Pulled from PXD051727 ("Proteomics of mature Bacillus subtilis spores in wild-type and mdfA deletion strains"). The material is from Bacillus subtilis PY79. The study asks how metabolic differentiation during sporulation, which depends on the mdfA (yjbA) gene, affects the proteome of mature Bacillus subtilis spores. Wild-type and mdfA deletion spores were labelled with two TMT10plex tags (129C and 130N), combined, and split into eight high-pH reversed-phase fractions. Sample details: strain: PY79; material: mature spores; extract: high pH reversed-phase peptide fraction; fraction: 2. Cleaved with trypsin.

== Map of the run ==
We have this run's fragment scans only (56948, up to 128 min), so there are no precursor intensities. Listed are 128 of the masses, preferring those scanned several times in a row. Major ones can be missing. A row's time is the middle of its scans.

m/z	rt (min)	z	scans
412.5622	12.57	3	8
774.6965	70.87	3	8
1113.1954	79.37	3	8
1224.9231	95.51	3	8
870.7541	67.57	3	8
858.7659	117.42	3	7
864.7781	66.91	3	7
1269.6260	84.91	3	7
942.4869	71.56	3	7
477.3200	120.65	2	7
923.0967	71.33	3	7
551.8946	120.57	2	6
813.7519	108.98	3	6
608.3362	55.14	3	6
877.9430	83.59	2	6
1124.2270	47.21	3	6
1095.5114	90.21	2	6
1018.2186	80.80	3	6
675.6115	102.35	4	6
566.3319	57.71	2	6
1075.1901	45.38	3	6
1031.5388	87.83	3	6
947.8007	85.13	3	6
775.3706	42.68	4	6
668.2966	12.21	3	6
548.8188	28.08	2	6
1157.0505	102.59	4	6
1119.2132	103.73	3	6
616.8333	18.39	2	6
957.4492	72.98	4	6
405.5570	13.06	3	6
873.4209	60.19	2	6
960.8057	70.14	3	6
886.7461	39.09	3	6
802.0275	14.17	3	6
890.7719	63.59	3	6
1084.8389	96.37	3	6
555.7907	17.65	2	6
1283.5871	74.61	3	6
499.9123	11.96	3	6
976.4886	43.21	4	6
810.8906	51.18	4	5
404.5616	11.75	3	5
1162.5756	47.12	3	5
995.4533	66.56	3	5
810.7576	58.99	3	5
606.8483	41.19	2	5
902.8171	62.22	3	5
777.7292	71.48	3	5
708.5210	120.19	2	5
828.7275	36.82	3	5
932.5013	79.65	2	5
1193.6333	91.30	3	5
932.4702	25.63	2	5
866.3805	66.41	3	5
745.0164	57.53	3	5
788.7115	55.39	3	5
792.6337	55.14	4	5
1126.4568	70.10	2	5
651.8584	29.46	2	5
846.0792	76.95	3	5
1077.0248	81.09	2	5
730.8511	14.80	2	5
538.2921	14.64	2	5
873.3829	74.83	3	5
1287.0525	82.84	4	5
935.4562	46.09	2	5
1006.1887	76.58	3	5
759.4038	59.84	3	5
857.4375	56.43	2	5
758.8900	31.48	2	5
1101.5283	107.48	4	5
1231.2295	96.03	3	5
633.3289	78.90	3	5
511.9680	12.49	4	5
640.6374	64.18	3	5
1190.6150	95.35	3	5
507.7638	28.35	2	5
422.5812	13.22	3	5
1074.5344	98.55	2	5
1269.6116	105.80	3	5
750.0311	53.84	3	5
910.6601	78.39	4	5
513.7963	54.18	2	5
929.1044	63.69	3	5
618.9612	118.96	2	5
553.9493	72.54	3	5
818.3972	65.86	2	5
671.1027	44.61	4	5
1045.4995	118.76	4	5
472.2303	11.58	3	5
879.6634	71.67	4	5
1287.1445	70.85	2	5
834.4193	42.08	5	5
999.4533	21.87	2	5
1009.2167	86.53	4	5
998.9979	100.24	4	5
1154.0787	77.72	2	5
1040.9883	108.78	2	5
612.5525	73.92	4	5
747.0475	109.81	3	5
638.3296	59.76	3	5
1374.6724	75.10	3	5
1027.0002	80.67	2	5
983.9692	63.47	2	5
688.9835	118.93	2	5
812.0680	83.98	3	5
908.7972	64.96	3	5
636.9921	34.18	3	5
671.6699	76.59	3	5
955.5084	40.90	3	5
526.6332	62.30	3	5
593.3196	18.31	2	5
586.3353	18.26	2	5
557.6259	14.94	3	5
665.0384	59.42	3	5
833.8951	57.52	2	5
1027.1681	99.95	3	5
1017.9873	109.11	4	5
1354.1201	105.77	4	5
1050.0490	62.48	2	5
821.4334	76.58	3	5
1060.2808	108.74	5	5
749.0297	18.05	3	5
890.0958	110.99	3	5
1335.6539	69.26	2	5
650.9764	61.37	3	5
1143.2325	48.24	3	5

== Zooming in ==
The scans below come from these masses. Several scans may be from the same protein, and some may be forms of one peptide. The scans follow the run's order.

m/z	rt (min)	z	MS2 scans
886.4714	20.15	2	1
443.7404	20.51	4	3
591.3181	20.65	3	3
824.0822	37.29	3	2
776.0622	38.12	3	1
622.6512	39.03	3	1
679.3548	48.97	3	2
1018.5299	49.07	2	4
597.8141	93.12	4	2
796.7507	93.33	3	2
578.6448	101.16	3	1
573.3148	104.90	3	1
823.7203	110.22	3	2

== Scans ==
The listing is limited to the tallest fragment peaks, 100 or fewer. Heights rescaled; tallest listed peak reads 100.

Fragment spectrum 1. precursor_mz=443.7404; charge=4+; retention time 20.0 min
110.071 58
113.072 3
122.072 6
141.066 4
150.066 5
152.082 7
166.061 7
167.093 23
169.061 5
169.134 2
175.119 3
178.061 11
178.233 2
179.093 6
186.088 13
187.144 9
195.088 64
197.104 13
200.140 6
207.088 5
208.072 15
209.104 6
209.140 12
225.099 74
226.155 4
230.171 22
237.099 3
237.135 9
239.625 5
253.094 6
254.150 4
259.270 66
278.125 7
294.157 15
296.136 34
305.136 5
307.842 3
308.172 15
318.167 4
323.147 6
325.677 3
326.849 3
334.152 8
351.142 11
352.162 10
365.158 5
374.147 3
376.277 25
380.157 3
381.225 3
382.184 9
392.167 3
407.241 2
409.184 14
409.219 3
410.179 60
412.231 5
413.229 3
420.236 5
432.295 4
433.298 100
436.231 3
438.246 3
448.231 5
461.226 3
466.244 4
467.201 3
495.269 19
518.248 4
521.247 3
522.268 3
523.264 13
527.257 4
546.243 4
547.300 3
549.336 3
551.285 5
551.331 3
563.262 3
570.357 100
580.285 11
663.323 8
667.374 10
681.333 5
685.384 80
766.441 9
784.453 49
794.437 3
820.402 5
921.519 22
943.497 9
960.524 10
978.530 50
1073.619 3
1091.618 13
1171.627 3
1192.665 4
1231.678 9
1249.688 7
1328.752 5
Rank 1: SHANIGTIGHVDHGK[TMT6plex], secure
Source protein: Elongation factor Tu (tuf, P33166)
Fragment ions: 110.071 [imm. H]; 167.093 [int(GH-CO)]; 186.088 [int(AN)]; 195.088 [int(GH)]; 197.104 [a2+]; 207.088 [b2-H2O+]; 209.104 [int(HA)]; 209.140 [int(HV-CO)]; 225.099 [b2+]; 230.171 [tag ion]; 237.135 [int(HV)]; 253.094 [int(DH)]; 278.125 [b3-H2O+]; 294.157 [int(GHV)]; 296.136 [b3+]; 307.842 [y6+++]; 308.172 [int(IGH)]; 323.147 [int(HAN)]; 326.849 [y7+++]; 352.162 [int(HVD)]; 376.277 [y1+]; 382.184 [a4+]; 392.167 [b4-H2O+]; 407.241 [int(IGHV)]; 409.184 [int(GHVD)]; 409.219 [int(TIGH)]; 410.179 [b4+]; 433.298 [y2+]; 436.231 [int(HANI)]; 495.269 [a5+]; 523.264 [b5+]; 563.262 [b6-NH3+]; 570.357 [y3+]; 580.285 [b6+]; 663.323 [b7-H2O+]; 667.374 [y4-H2O+]; 681.333 [b7+]; 685.384 [y4+]; 766.441 [y5-H2O+]; 784.453 [y5+]; 921.519 [y6+]; 960.524 [y7-H2O+]; 978.530 [y7+]; 1091.618 [y8+]; 1192.665 [y9+]; 1231.678 [y10-H2O+]; 1249.688 [y10+]

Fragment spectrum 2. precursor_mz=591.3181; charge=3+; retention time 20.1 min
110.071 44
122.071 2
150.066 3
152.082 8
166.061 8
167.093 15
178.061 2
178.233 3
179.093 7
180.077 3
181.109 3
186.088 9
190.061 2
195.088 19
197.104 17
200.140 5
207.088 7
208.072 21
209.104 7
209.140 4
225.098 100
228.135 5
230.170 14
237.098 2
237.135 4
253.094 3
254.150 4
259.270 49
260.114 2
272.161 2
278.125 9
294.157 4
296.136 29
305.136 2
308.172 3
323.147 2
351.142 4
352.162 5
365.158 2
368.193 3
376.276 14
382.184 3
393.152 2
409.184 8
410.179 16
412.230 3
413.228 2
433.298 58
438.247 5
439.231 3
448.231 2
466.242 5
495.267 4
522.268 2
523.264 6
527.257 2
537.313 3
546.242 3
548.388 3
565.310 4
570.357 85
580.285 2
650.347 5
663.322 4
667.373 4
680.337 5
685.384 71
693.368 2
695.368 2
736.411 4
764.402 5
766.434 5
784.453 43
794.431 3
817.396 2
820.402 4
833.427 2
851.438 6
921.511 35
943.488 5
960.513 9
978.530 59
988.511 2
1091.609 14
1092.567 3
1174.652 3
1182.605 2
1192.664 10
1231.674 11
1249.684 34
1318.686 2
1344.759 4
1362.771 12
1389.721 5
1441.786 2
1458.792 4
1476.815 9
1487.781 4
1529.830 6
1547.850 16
Same neutral mass as scan 1, in a different charge state and at about the same time. Recurring here: that scan's y3+, y4+, y5+, y6+, y7+, y8+, y9+ and y10+.
Rank 1: SHANIGTIGHVDHGK[TMT6plex], secure
Source protein: Elongation factor Tu (tuf, P33166)
Fragment ions: 110.071 [imm. H]; 167.093 [int(GH-CO)]; 181.109 [int(HA-CO)]; 186.088 [int(AN)]; 195.088 [int(GH)]; 197.104 [a2+]; 200.140 [int(NI-CO)]; 207.088 [b2-H2O+]; 209.104 [int(HA)]; 209.140 [int(HV-CO)]; 225.098 [b2+]; 228.135 [int(NI)]; 230.170 [tag ion]; 237.135 [int(HV)]; 253.094 [int(DH)]; 254.150 [int(IGT-H2O)]; 272.161 [int(IGT)]; 278.125 [b3-H2O+]; 294.157 [int(GHV)]; 296.136 [b3+]; 308.172 [int(IGH)]; 323.147 [int(HAN)]; 352.162 [int(HVD)]; 376.276 [y1+]; 382.184 [a4+]; 393.152 [b4-NH3+]; 409.184 [int(GHVD)]; 410.179 [b4+]; 433.298 [y2+]; 495.267 [a5+]; 523.264 [b5+]; 537.313 [y8-H2O++]; 570.357 [y3+]; 580.285 [b6+]; 663.322 [b7-H2O+]; 667.373 [y4-H2O+]; 685.384 [y4+]; 784.453 [y5+]; 833.427 [b9-H2O+]; 851.438 [b9+]; 921.511 [y6+]; 978.530 [y7+]; 1091.609 [y8+]; 1174.652 [y9-H2O+]; 1192.664 [y9+]; 1231.674 [y10-H2O+]; 1249.684 [y10+]; 1344.759 [y11-H2O+]; 1362.771 [y11+]; 1458.792 [y12-H2O+]; 1476.815 [y12+]; 1529.830 [y13-H2O+]; 1547.850 [y13+]

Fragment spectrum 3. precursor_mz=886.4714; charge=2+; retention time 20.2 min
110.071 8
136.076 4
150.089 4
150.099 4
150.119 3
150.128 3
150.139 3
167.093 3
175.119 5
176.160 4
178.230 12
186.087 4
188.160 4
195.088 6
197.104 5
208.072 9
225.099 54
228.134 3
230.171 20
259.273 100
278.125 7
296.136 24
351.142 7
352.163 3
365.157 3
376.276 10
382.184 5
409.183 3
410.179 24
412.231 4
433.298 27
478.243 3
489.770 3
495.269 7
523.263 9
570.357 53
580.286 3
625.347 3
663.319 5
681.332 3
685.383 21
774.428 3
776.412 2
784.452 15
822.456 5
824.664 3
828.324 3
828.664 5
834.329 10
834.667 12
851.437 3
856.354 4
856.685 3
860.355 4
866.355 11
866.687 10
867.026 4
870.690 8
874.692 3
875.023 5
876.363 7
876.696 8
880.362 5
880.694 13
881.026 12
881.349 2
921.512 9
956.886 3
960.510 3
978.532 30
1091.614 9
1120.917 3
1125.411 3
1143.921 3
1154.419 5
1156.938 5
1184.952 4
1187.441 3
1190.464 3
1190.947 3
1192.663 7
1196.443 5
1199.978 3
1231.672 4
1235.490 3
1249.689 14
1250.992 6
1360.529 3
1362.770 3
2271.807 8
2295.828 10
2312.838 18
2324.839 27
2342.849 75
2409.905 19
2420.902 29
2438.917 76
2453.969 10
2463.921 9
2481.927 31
The same neutral mass as scan 2, at another charge and at about the same time. Recurring here: that scan's y4+, y5+, y6+, y7+, y8+, y9+, y10+ and y11+.
Rank 1: SHANIGTIGHVDHGK[TMT6plex], secure
Source protein: Elongation factor Tu (tuf, P33166)
Fragment ions: 110.071 [imm. H]; 197.104 [a2+]; 225.099 [b2+]; 230.171 [tag ion]; 278.125 [b3-H2O+]; 296.136 [b3+]; 352.163 [int(HVD)]; 376.276 [y1+]; 382.184 [a4+]; 409.183 [int(GHVD)]; 410.179 [b4+]; 433.298 [y2+]; 489.770 [y7++]; 495.269 [a5+]; 523.263 [b5+]; 570.357 [y3+]; 580.286 [b6+]; 625.347 [y10++]; 663.319 [b7-H2O+]; 681.332 [b7+]; 685.383 [y4+]; 774.428 [y13++]; 776.412 [b8-H2O+]; 784.452 [y5+]; 851.437 [b9+]; 921.512 [y6+]; 978.532 [y7+]; 1091.614 [y8+]; 1192.663 [y9+]; 1231.672 [y10-H2O+]; 1249.689 [y10+]; 1362.770 [y11+]

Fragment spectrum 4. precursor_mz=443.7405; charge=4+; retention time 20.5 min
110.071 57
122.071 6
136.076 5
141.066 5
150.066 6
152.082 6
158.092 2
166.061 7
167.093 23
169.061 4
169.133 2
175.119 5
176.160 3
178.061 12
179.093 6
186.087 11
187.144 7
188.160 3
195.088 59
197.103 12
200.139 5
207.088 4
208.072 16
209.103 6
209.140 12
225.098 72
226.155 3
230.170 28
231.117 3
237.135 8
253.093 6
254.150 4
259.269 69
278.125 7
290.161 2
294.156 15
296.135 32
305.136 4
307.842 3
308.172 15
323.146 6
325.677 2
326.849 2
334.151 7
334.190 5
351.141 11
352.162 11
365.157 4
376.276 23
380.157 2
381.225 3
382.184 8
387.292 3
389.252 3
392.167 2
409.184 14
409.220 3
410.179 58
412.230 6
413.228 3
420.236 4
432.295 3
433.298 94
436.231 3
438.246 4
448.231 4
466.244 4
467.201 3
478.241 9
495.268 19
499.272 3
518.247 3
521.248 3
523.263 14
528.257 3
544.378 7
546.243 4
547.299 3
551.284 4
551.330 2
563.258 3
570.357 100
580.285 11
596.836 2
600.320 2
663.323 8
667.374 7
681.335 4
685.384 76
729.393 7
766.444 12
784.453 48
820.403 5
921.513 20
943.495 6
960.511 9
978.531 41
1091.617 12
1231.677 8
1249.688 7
The same precursor as scan 1. Recurring here: scan 1's y4+, y5+, y6+, y6+++, y7+, y7+++, y8+ and y10+.
Rank 1: SHANIGTIGHVDHGK[TMT6plex], secure
Source protein: Elongation factor Tu (tuf, P33166)
Fragment ions: 110.071 [imm. H]; 158.092 [int(AN-CO)]; 167.093 [int(GH-CO)]; 186.087 [int(AN)]; 195.088 [int(GH)]; 197.103 [a2+]; 207.088 [b2-H2O+]; 209.103 [int(HA)]; 209.140 [int(HV-CO)]; 225.098 [b2+]; 230.170 [tag ion]; 237.135 [int(HV)]; 253.093 [int(DH)]; 278.125 [b3-H2O+]; 294.156 [int(GHV)]; 296.135 [b3+]; 307.842 [y6+++]; 308.172 [int(IGH)]; 323.146 [int(HAN)]; 326.849 [y7+++]; 334.190 [y4-H2O++]; 352.162 [int(HVD)]; 376.276 [y1+]; 382.184 [a4+]; 392.167 [b4-H2O+]; 409.184 [int(GHVD)]; 409.220 [int(TIGH)]; 410.179 [b4+]; 433.298 [y2+]; 436.231 [int(HANI)]; 495.268 [a5+]; 523.263 [b5+]; 563.258 [b6-NH3+]; 570.357 [y3+]; 580.285 [b6+]; 596.836 [y9++]; 663.323 [b7-H2O+]; 667.374 [y4-H2O+]; 681.335 [b7+]; 685.384 [y4+]; 766.444 [y5-H2O+]; 784.453 [y5+]; 921.513 [y6+]; 978.531 [y7+]; 1091.617 [y8+]; 1231.677 [y10-H2O+]; 1249.688 [y10+]

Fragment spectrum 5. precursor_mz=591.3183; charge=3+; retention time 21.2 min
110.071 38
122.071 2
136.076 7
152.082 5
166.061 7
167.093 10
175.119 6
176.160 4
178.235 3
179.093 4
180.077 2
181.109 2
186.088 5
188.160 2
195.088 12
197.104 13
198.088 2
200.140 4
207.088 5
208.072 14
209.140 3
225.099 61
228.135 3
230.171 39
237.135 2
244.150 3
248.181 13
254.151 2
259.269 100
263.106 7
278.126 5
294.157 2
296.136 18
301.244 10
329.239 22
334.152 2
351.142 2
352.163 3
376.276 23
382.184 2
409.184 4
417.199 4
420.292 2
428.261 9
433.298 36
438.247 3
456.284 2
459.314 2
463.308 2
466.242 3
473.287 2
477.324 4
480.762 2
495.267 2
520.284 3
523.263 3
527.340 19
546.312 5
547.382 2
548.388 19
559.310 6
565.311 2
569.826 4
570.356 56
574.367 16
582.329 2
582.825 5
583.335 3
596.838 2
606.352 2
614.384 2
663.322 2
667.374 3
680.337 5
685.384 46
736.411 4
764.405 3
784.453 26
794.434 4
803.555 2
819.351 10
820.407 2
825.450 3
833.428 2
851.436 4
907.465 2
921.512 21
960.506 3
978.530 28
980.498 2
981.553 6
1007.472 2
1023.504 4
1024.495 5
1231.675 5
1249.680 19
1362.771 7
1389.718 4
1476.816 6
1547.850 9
The same neutral mass as scan 4, in a different charge state. The peaks in common include scan 4's y2+, y3+, y4+, y5+, y6+, y7+, y9++ and y10+.
Rank 1: SHANIGTIGHVDHGK[TMT6plex], secure
Source protein: Elongation factor Tu (tuf, P33166)
Fragment ions: 110.071 [imm. H]; 167.093 [int(GH-CO)]; 186.088 [int(AN)]; 195.088 [int(GH)]; 197.104 [a2+]; 200.140 [int(NI-CO)]; 207.088 [b2-H2O+]; 209.140 [int(HV-CO)]; 225.099 [b2+]; 228.135 [int(NI)]; 230.171 [tag ion]; 237.135 [int(HV)]; 278.126 [b3-H2O+]; 294.157 [int(GHV)]; 296.136 [b3+]; 352.163 [int(HVD)]; 376.276 [y1+]; 409.184 [int(GHVD)]; 433.298 [y2+]; 480.762 [y7-H2O++]; 495.267 [a5+]; 523.263 [b5+]; 546.312 [y8++]; 570.356 [y3+]; 596.838 [y9++]; 663.322 [b7-H2O+]; 667.374 [y4-H2O+]; 685.384 [y4+]; 784.453 [y5+]; 833.428 [b9-H2O+]; 851.436 [b9+]; 921.512 [y6+]; 978.530 [y7+]; 1231.675 [y10-H2O+]; 1249.680 [y10+]; 1362.771 [y11+]; 1476.816 [y12+]; 1547.850 [y13+]

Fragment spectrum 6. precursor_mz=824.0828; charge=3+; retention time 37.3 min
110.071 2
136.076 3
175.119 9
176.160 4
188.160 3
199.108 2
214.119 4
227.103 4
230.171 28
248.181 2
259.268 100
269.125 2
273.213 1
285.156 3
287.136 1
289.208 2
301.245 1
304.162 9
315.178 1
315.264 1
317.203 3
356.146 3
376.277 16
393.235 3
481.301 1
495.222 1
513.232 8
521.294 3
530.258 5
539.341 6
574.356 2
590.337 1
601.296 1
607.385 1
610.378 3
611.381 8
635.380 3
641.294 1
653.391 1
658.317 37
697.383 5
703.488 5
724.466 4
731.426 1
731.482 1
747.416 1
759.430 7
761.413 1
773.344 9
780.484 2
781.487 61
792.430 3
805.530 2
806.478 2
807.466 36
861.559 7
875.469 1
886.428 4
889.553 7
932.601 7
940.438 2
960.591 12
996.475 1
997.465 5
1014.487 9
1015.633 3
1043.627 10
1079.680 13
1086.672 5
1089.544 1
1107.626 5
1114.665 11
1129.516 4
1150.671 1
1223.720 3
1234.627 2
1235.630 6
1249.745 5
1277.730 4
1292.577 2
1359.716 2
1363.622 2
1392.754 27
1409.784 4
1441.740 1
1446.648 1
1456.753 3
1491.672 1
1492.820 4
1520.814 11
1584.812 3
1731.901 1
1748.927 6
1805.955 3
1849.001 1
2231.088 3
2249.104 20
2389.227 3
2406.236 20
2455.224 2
Rank 1: [TMT6plex]-SGK[TMT6plex]GTAM[Oxidation]AYDQIDGAPEER, secure
Source protein: Elongation factor Tu (tuf, P33166)
Fragment ions: 136.076 [imm. Y]; 175.119 [y1+]; 230.171 [tag ion]; 287.136 [y2-NH3+]; 289.208 [a1+]; 304.162 [y2+]; 317.203 [b1+]; 356.146 [int(PEE)]; 513.232 [y4-NH3+]; 530.258 [y4+]; 601.296 [y5+]; 641.294 [y6-NH3+]; 658.317 [y6+]; 703.488 [a3+]; 731.482 [b3+]; 773.344 [y7+]; 861.559 [a5+]; 886.428 [y8+]; 889.553 [b5+]; 932.601 [a6+]; 960.591 [b6+]; 996.475 [y9-H2O+]; 997.465 [y9-NH3+]; 1014.487 [y9+]; 1043.627 [b7-CH4SO+]; 1107.626 [b7+]; 1114.665 [b8-CH4SO+]; 1129.516 [y10+]; 1277.730 [b9-CH4SO+]; 1292.577 [y11+]; 1363.622 [y12+]; 1392.754 [b10-CH4SO+]; 1446.648 [y13-CH4SO+]; 1456.753 [b10+]; 1520.814 [b11-CH4SO+]; 1584.812 [b11+]; 1748.927 [b13-CH4SO+]; 1805.955 [b14-CH4SO+]

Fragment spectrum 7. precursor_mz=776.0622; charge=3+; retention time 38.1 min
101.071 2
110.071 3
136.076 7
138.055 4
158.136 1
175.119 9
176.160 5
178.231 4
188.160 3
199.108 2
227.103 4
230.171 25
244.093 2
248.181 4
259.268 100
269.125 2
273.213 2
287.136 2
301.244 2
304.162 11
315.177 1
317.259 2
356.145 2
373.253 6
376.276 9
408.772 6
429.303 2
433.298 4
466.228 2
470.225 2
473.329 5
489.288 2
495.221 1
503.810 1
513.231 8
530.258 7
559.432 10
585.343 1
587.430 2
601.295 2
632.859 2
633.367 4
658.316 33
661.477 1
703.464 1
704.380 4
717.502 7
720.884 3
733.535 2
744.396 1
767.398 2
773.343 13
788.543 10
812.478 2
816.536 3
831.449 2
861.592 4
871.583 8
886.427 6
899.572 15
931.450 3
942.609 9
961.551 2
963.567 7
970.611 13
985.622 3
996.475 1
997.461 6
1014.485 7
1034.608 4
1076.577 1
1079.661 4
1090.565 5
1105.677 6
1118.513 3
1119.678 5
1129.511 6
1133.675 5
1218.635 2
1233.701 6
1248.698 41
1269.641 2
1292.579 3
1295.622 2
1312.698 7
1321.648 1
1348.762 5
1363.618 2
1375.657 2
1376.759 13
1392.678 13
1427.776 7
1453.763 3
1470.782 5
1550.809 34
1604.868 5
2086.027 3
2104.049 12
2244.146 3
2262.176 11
Against scan 6, the neutral mass is about 144.06 Da lighter. Shared peaks include that scan's y5+, y6+, y7+, y8+, y9+, y10+, y11+ and y12+. Moved by the same mass: scan 6's b3+ to 587.430 (b1+ here), b6+ to 816.536 (b4+ here), b7+ to 963.567 (b5+ here), b10+ to 1312.698 (b8+ here).
Rank 1: [TMT6plex]-K[TMT6plex]GTAM[Oxidation]AYDQIDGAPEER, secure
Source protein: Elongation factor Tu (tuf, P33166)
Fragment ions: 101.071 [imm. Q]; 136.076 [imm. Y]; 175.119 [y1+]; 230.171 [tag ion]; 244.093 [int(DGA)]; 287.136 [y2-NH3+]; 304.162 [y2+]; 356.145 [int(PEE)]; 373.253 [b3++]; 408.772 [b4++]; 513.231 [y4-NH3+]; 530.258 [y4+]; 559.432 [a1+]; 587.430 [b1+]; 601.295 [y5+]; 658.316 [y6+]; 717.502 [a3+]; 720.884 [b9++]; 773.343 [y7+]; 788.543 [a4+]; 816.536 [b4+]; 886.427 [y8+]; 899.572 [b5-CH4SO+]; 963.567 [b5+]; 970.611 [b6-CH4SO+]; 996.475 [y9-H2O+]; 997.461 [y9-NH3+]; 1014.485 [y9+]; 1034.608 [b6+]; 1129.511 [y10+]; 1133.675 [b7-CH4SO+]; 1248.698 [b8-CH4SO+]; 1292.579 [y11+]; 1312.698 [b8+]; 1363.618 [y12+]; 1376.759 [b9-CH4SO+]; 1604.868 [b11-CH4SO+]

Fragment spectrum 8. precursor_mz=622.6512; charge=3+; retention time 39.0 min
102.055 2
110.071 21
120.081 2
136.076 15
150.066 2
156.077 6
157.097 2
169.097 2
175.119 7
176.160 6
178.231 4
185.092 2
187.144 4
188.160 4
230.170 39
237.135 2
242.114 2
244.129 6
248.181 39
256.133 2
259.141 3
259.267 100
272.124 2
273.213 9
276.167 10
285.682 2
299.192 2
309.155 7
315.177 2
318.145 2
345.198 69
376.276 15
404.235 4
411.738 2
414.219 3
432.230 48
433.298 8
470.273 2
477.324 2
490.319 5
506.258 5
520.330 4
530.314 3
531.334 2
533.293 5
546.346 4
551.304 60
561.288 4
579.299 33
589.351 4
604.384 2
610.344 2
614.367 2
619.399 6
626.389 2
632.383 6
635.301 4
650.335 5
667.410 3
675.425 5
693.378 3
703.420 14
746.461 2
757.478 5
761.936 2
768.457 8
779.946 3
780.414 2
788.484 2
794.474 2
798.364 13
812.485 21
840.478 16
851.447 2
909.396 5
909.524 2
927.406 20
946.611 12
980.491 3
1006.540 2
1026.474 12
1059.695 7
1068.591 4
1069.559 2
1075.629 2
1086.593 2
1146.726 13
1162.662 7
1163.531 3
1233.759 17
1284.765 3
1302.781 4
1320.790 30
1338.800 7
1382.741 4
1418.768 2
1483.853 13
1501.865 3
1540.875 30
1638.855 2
Rank 1: [TMT6plex]-TISTAHVEYETETR, secure
Source protein: Elongation factor Tu (tuf, P33166)
Fragment ions: 102.055 [imm. E]; 110.071 [imm. H]; 136.076 [imm. Y]; 175.119 [y1+]; 230.170 [tag ion]; 259.141 [y2-NH3+]; 276.167 [y2+]; 411.738 [b6-H2O++]; 470.273 [b7++]; 506.258 [y4+]; 531.334 [b3+]; 604.384 [a4+]; 614.367 [b4-H2O+]; 632.383 [b4+]; 635.301 [y5+]; 675.425 [a5+]; 703.420 [b5+]; 798.364 [y6+]; 812.485 [a6+]; 840.478 [b6+]; 909.396 [y7-H2O+]; 927.406 [y7+]; 1026.474 [y8+]; 1068.591 [b8+]; 1163.531 [y9+]

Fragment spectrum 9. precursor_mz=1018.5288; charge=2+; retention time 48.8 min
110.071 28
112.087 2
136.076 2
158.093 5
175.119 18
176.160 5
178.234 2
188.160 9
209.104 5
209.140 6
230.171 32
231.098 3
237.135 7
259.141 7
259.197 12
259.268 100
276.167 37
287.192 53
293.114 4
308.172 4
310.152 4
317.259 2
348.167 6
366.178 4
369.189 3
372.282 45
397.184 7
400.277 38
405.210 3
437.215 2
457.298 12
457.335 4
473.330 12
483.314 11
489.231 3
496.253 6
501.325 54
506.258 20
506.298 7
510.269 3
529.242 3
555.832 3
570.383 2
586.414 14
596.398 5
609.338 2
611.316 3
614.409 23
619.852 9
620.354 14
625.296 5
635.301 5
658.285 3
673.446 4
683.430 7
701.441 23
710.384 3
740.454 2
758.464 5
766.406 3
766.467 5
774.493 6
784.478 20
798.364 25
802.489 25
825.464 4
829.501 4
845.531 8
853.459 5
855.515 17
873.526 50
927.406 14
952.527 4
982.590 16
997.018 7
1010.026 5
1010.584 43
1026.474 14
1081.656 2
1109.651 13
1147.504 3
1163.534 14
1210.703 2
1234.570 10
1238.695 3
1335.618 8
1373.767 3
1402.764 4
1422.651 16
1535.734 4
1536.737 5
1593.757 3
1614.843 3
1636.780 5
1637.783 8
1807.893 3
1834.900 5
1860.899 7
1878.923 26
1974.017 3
Relative to scan 8, the neutral mass is about 170.11 Da heavier. Shared peaks include that scan's y1+, y2+, y4+, y5+, y6+, y7+, y8+ and y9+. Shifted by that mass: that scan's b3+ to 701.441 (b5+ here), b4+ to 802.489 (b6+ here), b5+ to 873.526 (b7+ here), b6+ to 1010.584 (b8+ here), b8+ to 1238.695 (b10+ here).
Rank 1: [TMT6plex]-GITISTAHVEYETETR, secure
Source protein: Elongation factor Tu (tuf, P33166)
Fragment ions: 110.071 [imm. H]; 112.087 [imm. R-NH3]; 136.076 [imm. Y]; 158.093 [y1-NH3+]; 175.119 [y1+]; 209.104 [int(AH)]; 209.140 [int(HV-CO)]; 230.171 [tag ion]; 231.098 [int(ET)]; 237.135 [int(HV)]; 259.141 [y2-NH3+]; 259.197 [a1+]; 276.167 [y2+]; 287.192 [b1+]; 293.114 [int(EY)]; 308.172 [int(AHV)]; 310.152 [int(TAH)]; 348.167 [int(HVE-H2O)]; 366.178 [int(HVE)]; 372.282 [a2+]; 397.184 [int(STAH)]; 400.277 [b2+]; 405.210 [y3+]; 437.215 [int(AHVE)]; 473.330 [a3+]; 483.314 [b3-H2O+]; 489.231 [y4-NH3+]; 501.325 [b3+]; 506.258 [y4+]; 529.242 [int(HVEY)]; 586.414 [a4+]; 596.398 [b4-H2O+]; 614.409 [b4+]; 619.852 [b10++]; 635.301 [y5+]; 673.446 [a5+]; 683.430 [b5-H2O+]; 701.441 [b5+]; 774.493 [a6+]; 784.478 [b6-H2O+]; 798.364 [y6+]; 802.489 [b6+]; 845.531 [a7+]; 855.515 [b7-H2O+]; 873.526 [b7+]; 927.406 [y7+]; 982.590 [a8+]; 1010.026 [parent-NH3++]; 1010.584 [b8+]; 1026.474 [y8+]; 1081.656 [a9+]; 1109.651 [b9+]; 1163.534 [y9+]; 1210.703 [a10+]; 1234.570 [y10+]; 1238.695 [b10+]; 1335.618 [y11+]; 1422.651 [y12+]; 1535.734 [y13+]; 1536.737 [y13+ isotope]; 1636.780 [y14+]; 1637.783 [y14+ isotope]

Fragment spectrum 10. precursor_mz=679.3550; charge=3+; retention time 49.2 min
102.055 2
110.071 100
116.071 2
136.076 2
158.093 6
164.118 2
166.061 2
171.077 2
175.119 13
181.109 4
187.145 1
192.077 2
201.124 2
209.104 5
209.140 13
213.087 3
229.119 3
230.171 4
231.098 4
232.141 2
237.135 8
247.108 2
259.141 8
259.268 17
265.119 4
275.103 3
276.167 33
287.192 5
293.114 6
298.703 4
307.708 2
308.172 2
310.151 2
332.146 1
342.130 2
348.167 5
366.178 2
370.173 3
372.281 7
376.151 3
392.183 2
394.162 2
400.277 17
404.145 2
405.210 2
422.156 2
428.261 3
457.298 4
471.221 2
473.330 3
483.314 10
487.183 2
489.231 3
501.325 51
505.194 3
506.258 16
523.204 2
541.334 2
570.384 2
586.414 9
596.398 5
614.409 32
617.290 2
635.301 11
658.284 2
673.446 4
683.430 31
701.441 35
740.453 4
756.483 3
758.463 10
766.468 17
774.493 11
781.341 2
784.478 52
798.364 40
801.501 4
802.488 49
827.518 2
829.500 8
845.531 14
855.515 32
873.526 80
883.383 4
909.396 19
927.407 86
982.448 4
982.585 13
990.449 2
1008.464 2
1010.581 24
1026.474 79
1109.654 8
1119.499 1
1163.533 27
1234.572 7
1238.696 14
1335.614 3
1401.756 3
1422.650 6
The same neutral mass as scan 9, in a different charge state and at about the same time. The peaks in common include that scan's y5+, y6+, y7+, y8+, y9+, y10+, y11+ and y12+.
Rank 1: [TMT6plex]-GITISTAHVEYETETR, secure
Source protein: Elongation factor Tu (tuf, P33166)
Fragment ions: 102.055 [imm. E]; 110.071 [imm. H]; 136.076 [imm. Y]; 158.093 [y1-NH3+]; 175.119 [y1+]; 181.109 [int(AH-CO)]; 201.124 [int(IS)]; 209.104 [int(AH)]; 209.140 [int(HV-CO)]; 213.087 [int(ET-H2O)]; 229.119 [int(VE)]; 230.171 [tag ion]; 231.098 [int(ET)]; 237.135 [int(HV)]; 259.141 [y2-NH3+]; 265.119 [int(EY-CO)]; 275.103 [int(EY-H2O)]; 276.167 [y2+]; 287.192 [b1+]; 293.114 [int(EY)]; 308.172 [int(AHV)]; 310.151 [int(TAH)]; 332.146 [int(TET)]; 348.167 [int(HVE-H2O)]; 366.178 [int(HVE)]; 372.281 [a2+]; 376.151 [int(YET-H2O)]; 392.183 [int(VEY)]; 394.162 [int(YET)]; 400.277 [b2+]; 404.145 [int(EYE-H2O)]; 405.210 [y3+]; 422.156 [int(EYE)]; 473.330 [a3+]; 483.314 [b3-H2O+]; 489.231 [y4-NH3+]; 501.325 [b3+]; 506.258 [y4+]; 523.204 [int(EYET)]; 586.414 [a4+]; 596.398 [b4-H2O+]; 614.409 [b4+]; 617.290 [y5-H2O+]; 635.301 [y5+]; 673.446 [a5+]; 683.430 [b5-H2O+]; 701.441 [b5+]; 774.493 [a6+]; 781.341 [y6-NH3+]; 784.478 [b6-H2O+]; 798.364 [y6+]; 802.488 [b6+]; 845.531 [a7+]; 855.515 [b7-H2O+]; 873.526 [b7+]; 909.396 [y7-H2O+]; 927.407 [y7+]; 982.585 [a8+]; 1008.464 [y8-H2O+]; 1010.581 [b8+]; 1026.474 [y8+]; 1109.654 [b9+]; 1163.533 [y9+]; 1234.572 [y10+]; 1238.696 [b10+]; 1335.614 [y11+]; 1401.756 [b11+]; 1422.650 [y12+]

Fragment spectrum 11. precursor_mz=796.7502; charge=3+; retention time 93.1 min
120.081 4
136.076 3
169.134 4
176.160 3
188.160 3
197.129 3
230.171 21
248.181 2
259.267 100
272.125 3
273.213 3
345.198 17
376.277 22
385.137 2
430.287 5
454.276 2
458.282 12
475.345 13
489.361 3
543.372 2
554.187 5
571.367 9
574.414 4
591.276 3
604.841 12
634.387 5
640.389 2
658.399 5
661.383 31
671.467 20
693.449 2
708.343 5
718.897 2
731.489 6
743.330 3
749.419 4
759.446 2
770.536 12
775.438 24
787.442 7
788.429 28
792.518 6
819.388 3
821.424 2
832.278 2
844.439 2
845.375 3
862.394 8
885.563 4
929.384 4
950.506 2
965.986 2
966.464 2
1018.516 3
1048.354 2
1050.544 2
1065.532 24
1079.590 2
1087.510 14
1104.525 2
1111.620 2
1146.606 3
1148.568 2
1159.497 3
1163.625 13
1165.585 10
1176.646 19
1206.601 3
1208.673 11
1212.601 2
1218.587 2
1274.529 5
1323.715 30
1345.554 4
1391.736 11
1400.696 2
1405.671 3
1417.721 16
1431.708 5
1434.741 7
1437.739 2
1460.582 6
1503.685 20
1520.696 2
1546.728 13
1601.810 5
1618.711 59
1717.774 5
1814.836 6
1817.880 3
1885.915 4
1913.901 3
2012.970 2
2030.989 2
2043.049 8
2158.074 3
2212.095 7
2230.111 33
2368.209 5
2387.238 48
Rank 1: [TMT6plex]-DLLSEYDFPGDDVPVVK[TMT6plex], carrying a sodium ion in place of a proton (+21.982 Da) at an undetermined site, probable
Source protein: Elongation factor Tu (tuf, P33166)
Fragment ions: 120.081 [imm. F]; 136.076 [imm. Y]; 230.171 [tag ion]; 345.198 [b1+]; 376.277 [y1+]; 430.287 [a2+]; 458.282 [b2+]; 475.345 [y2+]; 543.372 [a3+]; 571.367 [b3+]; 574.414 [y3+]; 640.389 [b4-H2O+]; 658.399 [b4+]; 671.467 [y4+]; 759.446 [a5+]; 770.536 [y5+]; 787.442 [b5+]; 885.563 [y6+]; 950.506 [b6+]; 965.986 [y15++]; 1065.532 [b7+]; 1079.590 [y8+]; 1176.646 [y9+]; 1212.601 [b8+]; 1323.715 [y10+]; 1503.685 [b11+]; 1601.810 [y12+]; 1618.711 [b12+]; 1717.774 [b13+]; 1814.836 [b14+]; 1817.880 [y14+]; 1885.915 [a15+]; 1913.901 [b15+]; 2012.970 [b16+]

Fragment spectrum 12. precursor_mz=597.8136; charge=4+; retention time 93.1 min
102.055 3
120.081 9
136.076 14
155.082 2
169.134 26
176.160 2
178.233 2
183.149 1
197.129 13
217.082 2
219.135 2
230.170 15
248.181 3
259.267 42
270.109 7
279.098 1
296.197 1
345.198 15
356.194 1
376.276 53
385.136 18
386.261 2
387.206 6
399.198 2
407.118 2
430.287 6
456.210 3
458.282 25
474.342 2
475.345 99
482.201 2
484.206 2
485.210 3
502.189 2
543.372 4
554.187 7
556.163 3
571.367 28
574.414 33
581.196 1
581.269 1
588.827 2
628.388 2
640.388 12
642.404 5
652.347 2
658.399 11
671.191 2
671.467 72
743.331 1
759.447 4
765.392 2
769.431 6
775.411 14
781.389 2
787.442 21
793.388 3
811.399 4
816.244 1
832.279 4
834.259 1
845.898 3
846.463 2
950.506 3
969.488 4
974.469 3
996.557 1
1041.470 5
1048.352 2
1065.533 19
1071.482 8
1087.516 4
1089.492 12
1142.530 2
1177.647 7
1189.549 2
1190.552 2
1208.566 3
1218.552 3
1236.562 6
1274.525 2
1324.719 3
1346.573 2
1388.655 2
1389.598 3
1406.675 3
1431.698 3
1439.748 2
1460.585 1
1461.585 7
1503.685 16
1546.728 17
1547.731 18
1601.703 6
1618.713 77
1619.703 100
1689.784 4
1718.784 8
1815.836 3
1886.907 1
The same neutral mass as scan 11, at another charge and at about the same time. A modification may sit on another residue here, which would move the fragments between the two sites. The peaks in common include scan 11's b5+, b6+, b11+, b12+, y1+, y2+, y3+ and y4+.
Rank 1: [TMT6plex]-DLLSEYDFPGDDVPVVK[TMT6plex] + a sodium ion in place of a proton (+21.982 Da) (site open), probable
Source protein: Elongation factor Tu (tuf, P33166)
Fragment ions: 102.055 [imm. E]; 120.081 [imm. F]; 136.076 [imm. Y]; 155.082 [int(PG)]; 169.134 [int(VP-CO)]; 197.129 [int(VP)]; 217.082 [int(SE)]; 230.170 [tag ion]; 270.109 [int(PGD)]; 296.197 [int(VPV)]; 345.198 [b1+]; 376.276 [y1+]; 385.136 [int(PGDD)]; 430.287 [a2+]; 458.282 [b2+]; 475.345 [y2+]; 484.206 [int(PGDDV)]; 543.372 [a3+]; 571.367 [b3+]; 574.414 [y3+]; 640.388 [b4-H2O+]; 658.399 [b4+]; 671.467 [y4+]; 759.447 [a5+]; 769.431 [b5-H2O+]; 787.442 [b5+]; 950.506 [b6+]; 1087.516 [b7+]; 1388.655 [b10+]; 1503.685 [b11+]; 1618.713 [b12+]; 1619.703 [b12+ isotope]

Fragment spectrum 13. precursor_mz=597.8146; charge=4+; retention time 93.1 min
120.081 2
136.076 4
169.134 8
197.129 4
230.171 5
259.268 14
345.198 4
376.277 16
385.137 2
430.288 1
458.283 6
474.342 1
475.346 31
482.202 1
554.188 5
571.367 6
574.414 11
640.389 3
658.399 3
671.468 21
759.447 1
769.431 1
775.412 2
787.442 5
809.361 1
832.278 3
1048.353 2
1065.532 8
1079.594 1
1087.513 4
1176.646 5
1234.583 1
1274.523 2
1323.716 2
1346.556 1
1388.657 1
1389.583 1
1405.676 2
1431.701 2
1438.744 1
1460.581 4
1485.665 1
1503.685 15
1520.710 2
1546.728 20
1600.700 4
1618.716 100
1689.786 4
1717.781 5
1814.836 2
The same neutral mass as scan 11, in a different charge state and at about the same time. Recurring here: that scan's b14+, y1+, y2+, y3+, y4+, y8+, y9+ and y10+.
Rank 1: [TMT6plex]-DLLSEYDFPGDDVPVVK[TMT6plex] and a sodium ion in place of a proton (+21.982 Da), position not fixed by the fragments, probable
Source protein: Elongation factor Tu (tuf, P33166)
Fragment ions: 120.081 [imm. F]; 136.076 [imm. Y]; 169.134 [int(VP-CO)]; 197.129 [int(VP)]; 230.171 [tag ion]; 345.198 [b1+]; 376.277 [y1+]; 430.288 [a2+]; 458.283 [b2+]; 475.346 [y2+]; 571.367 [b3+]; 574.414 [y3+]; 640.389 [b4-H2O+]; 658.399 [b4+]; 671.468 [y4+]; 759.447 [a5+]; 769.431 [b5-H2O+]; 787.442 [b5+]; 1065.532 [b7+]; 1079.594 [y8+]; 1176.646 [y9+]; 1323.716 [y10+]; 1438.744 [y11+]; 1485.665 [b11-H2O+]; 1503.685 [b11+]; 1600.700 [b12-H2O+]; 1618.716 [b12+]; 1689.786 [a13+]; 1717.781 [b13+]; 1814.836 [b14+]

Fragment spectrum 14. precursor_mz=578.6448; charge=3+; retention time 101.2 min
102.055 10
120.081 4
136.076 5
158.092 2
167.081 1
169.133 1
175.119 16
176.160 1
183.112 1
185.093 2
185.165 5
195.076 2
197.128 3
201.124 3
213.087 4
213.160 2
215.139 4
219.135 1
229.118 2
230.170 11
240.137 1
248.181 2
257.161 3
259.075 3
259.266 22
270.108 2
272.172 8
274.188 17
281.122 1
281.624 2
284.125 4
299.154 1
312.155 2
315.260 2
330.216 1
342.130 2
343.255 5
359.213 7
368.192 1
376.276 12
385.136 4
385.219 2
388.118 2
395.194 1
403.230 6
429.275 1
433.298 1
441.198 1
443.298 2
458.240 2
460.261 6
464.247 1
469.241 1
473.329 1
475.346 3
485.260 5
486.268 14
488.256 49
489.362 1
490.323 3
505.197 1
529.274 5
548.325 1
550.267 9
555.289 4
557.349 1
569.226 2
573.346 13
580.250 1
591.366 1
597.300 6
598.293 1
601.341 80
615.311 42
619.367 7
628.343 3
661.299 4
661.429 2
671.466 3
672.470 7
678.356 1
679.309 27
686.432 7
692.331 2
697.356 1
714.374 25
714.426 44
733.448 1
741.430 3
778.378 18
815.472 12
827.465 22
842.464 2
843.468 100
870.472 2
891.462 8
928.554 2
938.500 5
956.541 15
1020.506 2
Rank 1: [TMT6plex]-EELLELVEM[Oxidation]EVR, secure
Source protein: Elongation factor Tu (tuf, P33166)
Fragment ions: 102.055 [imm. E]; 158.092 [y1-NH3+]; 175.119 [y1+]; 185.165 [int(LV-CO)]; 201.124 [int(VE-CO)]; 213.160 [int(LV)]; 229.118 [int(VE)]; 230.170 [tag ion]; 257.161 [y2-NH3+]; 274.188 [y2+]; 359.213 [b1+]; 385.219 [y3-H2O+]; 403.230 [y3+]; 460.261 [a2+]; 485.260 [int(ELLE)]; 486.268 [y4-CH4SO+]; 488.256 [b2+]; 505.197 [int(VEM[Oxidation]E)]; 550.267 [y4+]; 573.346 [a3+]; 601.341 [b3+]; 615.311 [y5-CH4SO+]; 661.299 [y5-H2O+]; 679.309 [y5+]; 686.432 [a4+]; 714.374 [y6-CH4SO+]; 714.426 [b4+]; 778.378 [y6+]; 815.472 [a5+]; 827.465 [y7-CH4SO+]; 843.468 [b5+]; 891.462 [y7+]; 1020.506 [y8+]

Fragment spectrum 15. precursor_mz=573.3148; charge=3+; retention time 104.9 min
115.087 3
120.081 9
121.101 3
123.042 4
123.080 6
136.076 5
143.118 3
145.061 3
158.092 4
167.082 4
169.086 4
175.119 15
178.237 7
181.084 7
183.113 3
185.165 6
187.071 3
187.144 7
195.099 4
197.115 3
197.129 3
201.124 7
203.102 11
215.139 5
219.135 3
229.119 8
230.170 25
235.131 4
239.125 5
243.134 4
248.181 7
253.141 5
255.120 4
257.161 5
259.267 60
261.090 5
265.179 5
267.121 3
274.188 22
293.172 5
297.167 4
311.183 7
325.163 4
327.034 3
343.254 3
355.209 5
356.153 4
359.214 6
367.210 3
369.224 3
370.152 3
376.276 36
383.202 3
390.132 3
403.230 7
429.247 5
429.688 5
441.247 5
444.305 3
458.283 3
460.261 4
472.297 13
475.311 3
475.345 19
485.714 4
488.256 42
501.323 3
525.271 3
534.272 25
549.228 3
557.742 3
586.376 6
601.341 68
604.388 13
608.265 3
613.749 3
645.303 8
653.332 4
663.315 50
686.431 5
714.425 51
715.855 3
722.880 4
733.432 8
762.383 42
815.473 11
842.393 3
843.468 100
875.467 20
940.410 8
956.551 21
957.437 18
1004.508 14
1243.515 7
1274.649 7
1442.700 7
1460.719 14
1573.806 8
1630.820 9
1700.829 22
Against scan 14, this peptide measures about 15.99 Da lighter. Shared peaks include scan 14's b1+, b2+, b3+, b4+, b5+, y1+, y2+ and y3+. Shifted by that mass: that scan's y4+ to 534.272, y5+ to 663.315, y6+ to 762.383, y7+ to 875.467, y8+ to 1004.508.
Rank 1: [TMT6plex]-EELLELVEMEVR, secure
Source protein: Elongation factor Tu (tuf, P33166)
Fragment ions: 158.092 [y1-NH3+]; 175.119 [y1+]; 201.124 [int(VE-CO)]; 215.139 [int(EL-CO)]; 229.119 [int(VE)]; 230.170 [tag ion]; 243.134 [int(EL)]; 257.161 [y2-NH3+]; 261.090 [int(EM)]; 274.188 [y2+]; 359.214 [b1+]; 390.132 [int(EME)]; 403.230 [y3+]; 460.261 [a2+]; 488.256 [b2+]; 534.272 [y4+]; 601.341 [b3+]; 645.303 [y5-H2O+]; 663.315 [y5+]; 686.431 [a4+]; 714.425 [b4+]; 762.383 [y6+]; 815.473 [a5+]; 843.468 [b5+]; 875.467 [y7+]; 956.551 [b6+]; 1004.508 [y8+]

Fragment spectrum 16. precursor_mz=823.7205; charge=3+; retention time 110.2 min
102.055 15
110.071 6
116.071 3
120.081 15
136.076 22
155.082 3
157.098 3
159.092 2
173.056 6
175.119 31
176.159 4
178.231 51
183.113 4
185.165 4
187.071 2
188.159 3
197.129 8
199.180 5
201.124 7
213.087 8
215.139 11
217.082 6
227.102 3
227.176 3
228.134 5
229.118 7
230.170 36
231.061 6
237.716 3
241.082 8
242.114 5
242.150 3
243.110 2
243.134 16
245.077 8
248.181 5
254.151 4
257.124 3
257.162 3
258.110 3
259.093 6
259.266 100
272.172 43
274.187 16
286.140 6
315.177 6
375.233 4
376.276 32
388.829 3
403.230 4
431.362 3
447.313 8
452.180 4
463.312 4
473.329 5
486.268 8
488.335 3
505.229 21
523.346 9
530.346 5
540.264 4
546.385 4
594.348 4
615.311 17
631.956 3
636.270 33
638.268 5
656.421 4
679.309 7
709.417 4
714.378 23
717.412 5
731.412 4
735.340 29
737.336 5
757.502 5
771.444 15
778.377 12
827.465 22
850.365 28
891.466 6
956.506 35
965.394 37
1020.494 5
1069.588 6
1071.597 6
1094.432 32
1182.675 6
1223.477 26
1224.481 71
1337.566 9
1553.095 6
Against scan 14, the neutral mass is about 735.23 Da heavier. Recurring here: that scan's y1+, y2+, y3+, y5+, y6+ and y7+. Shifted by that mass: scan 14's b1+ to 1094.432 (b7+ here), b2+ to 1223.477 (b8+ here).
Rank 1: [TMT6plex]-C[Carbamidomethyl]DMVDDEELLELVEM[Oxidation]EVR, secure
Source protein: Elongation factor Tu (tuf, P33166)
Fragment ions: 102.055 [imm. E]; 175.119 [y1+]; 230.170 [tag ion]; 257.162 [y2-NH3+]; 274.187 [y2+]; 403.230 [y3+]; 486.268 [y4-CH4SO+]; 505.229 [b2+]; 615.311 [y5-CH4SO+]; 636.270 [b3+]; 679.309 [y5+]; 714.378 [y6-CH4SO+]; 735.340 [b4+]; 778.377 [y6+]; 827.465 [y7-CH4SO+]; 850.365 [b5+]; 891.466 [y7+]; 956.506 [y8-CH4SO+]; 965.394 [b6+]; 1069.588 [y9-CH4SO+]; 1094.432 [b7+]; 1182.675 [y10-CH4SO+]; 1223.477 [b8+]

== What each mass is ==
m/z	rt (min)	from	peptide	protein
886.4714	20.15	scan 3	SHANIGTIGHVDHGK[TMT6plex]	tuf
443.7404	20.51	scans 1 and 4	SHANIGTIGHVDHGK[TMT6plex]	tuf
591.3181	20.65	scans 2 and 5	SHANIGTIGHVDHGK[TMT6plex]	tuf
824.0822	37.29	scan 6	[TMT6plex]-SGK[TMT6plex]GTAM[Oxidation]AYDQIDGAPEER	tuf
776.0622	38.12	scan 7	[TMT6plex]-K[TMT6plex]GTAM[Oxidation]AYDQIDGAPEER	tuf
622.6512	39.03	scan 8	[TMT6plex]-TISTAHVEYETETR	tuf
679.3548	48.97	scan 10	[TMT6plex]-GITISTAHVEYETETR	tuf
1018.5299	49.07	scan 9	[TMT6plex]-GITISTAHVEYETETR	tuf
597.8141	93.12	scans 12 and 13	[TMT6plex]-DLLSEYDFPGDDVPVVK[TMT6plex] and a sodium ion in place of a proton (+21.982 Da), position not fixed by the fragments	tuf
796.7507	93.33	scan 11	[TMT6plex]-DLLSEYDFPGDDVPVVK[TMT6plex] with a sodium ion in place of a proton (+21.982 Da) (unlocalised)	tuf
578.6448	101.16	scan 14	[TMT6plex]-EELLELVEM[Oxidation]EVR	tuf
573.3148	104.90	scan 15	[TMT6plex]-EELLELVEMEVR	tuf
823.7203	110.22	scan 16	[TMT6plex]-C[Carbamidomethyl]DMVDDEELLELVEM[Oxidation]EVR	tuf

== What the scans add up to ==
- Scans 1, 2, 3, 4, 5, 6, 7, 8, 9, 10, 11, 12, 13, 14, 15 and 16: 8 peptides of Elongation factor Tu (tuf, P33166). These scans cover residues 11-25, 40-58, 61-76 and 139-173 of its 396 residues.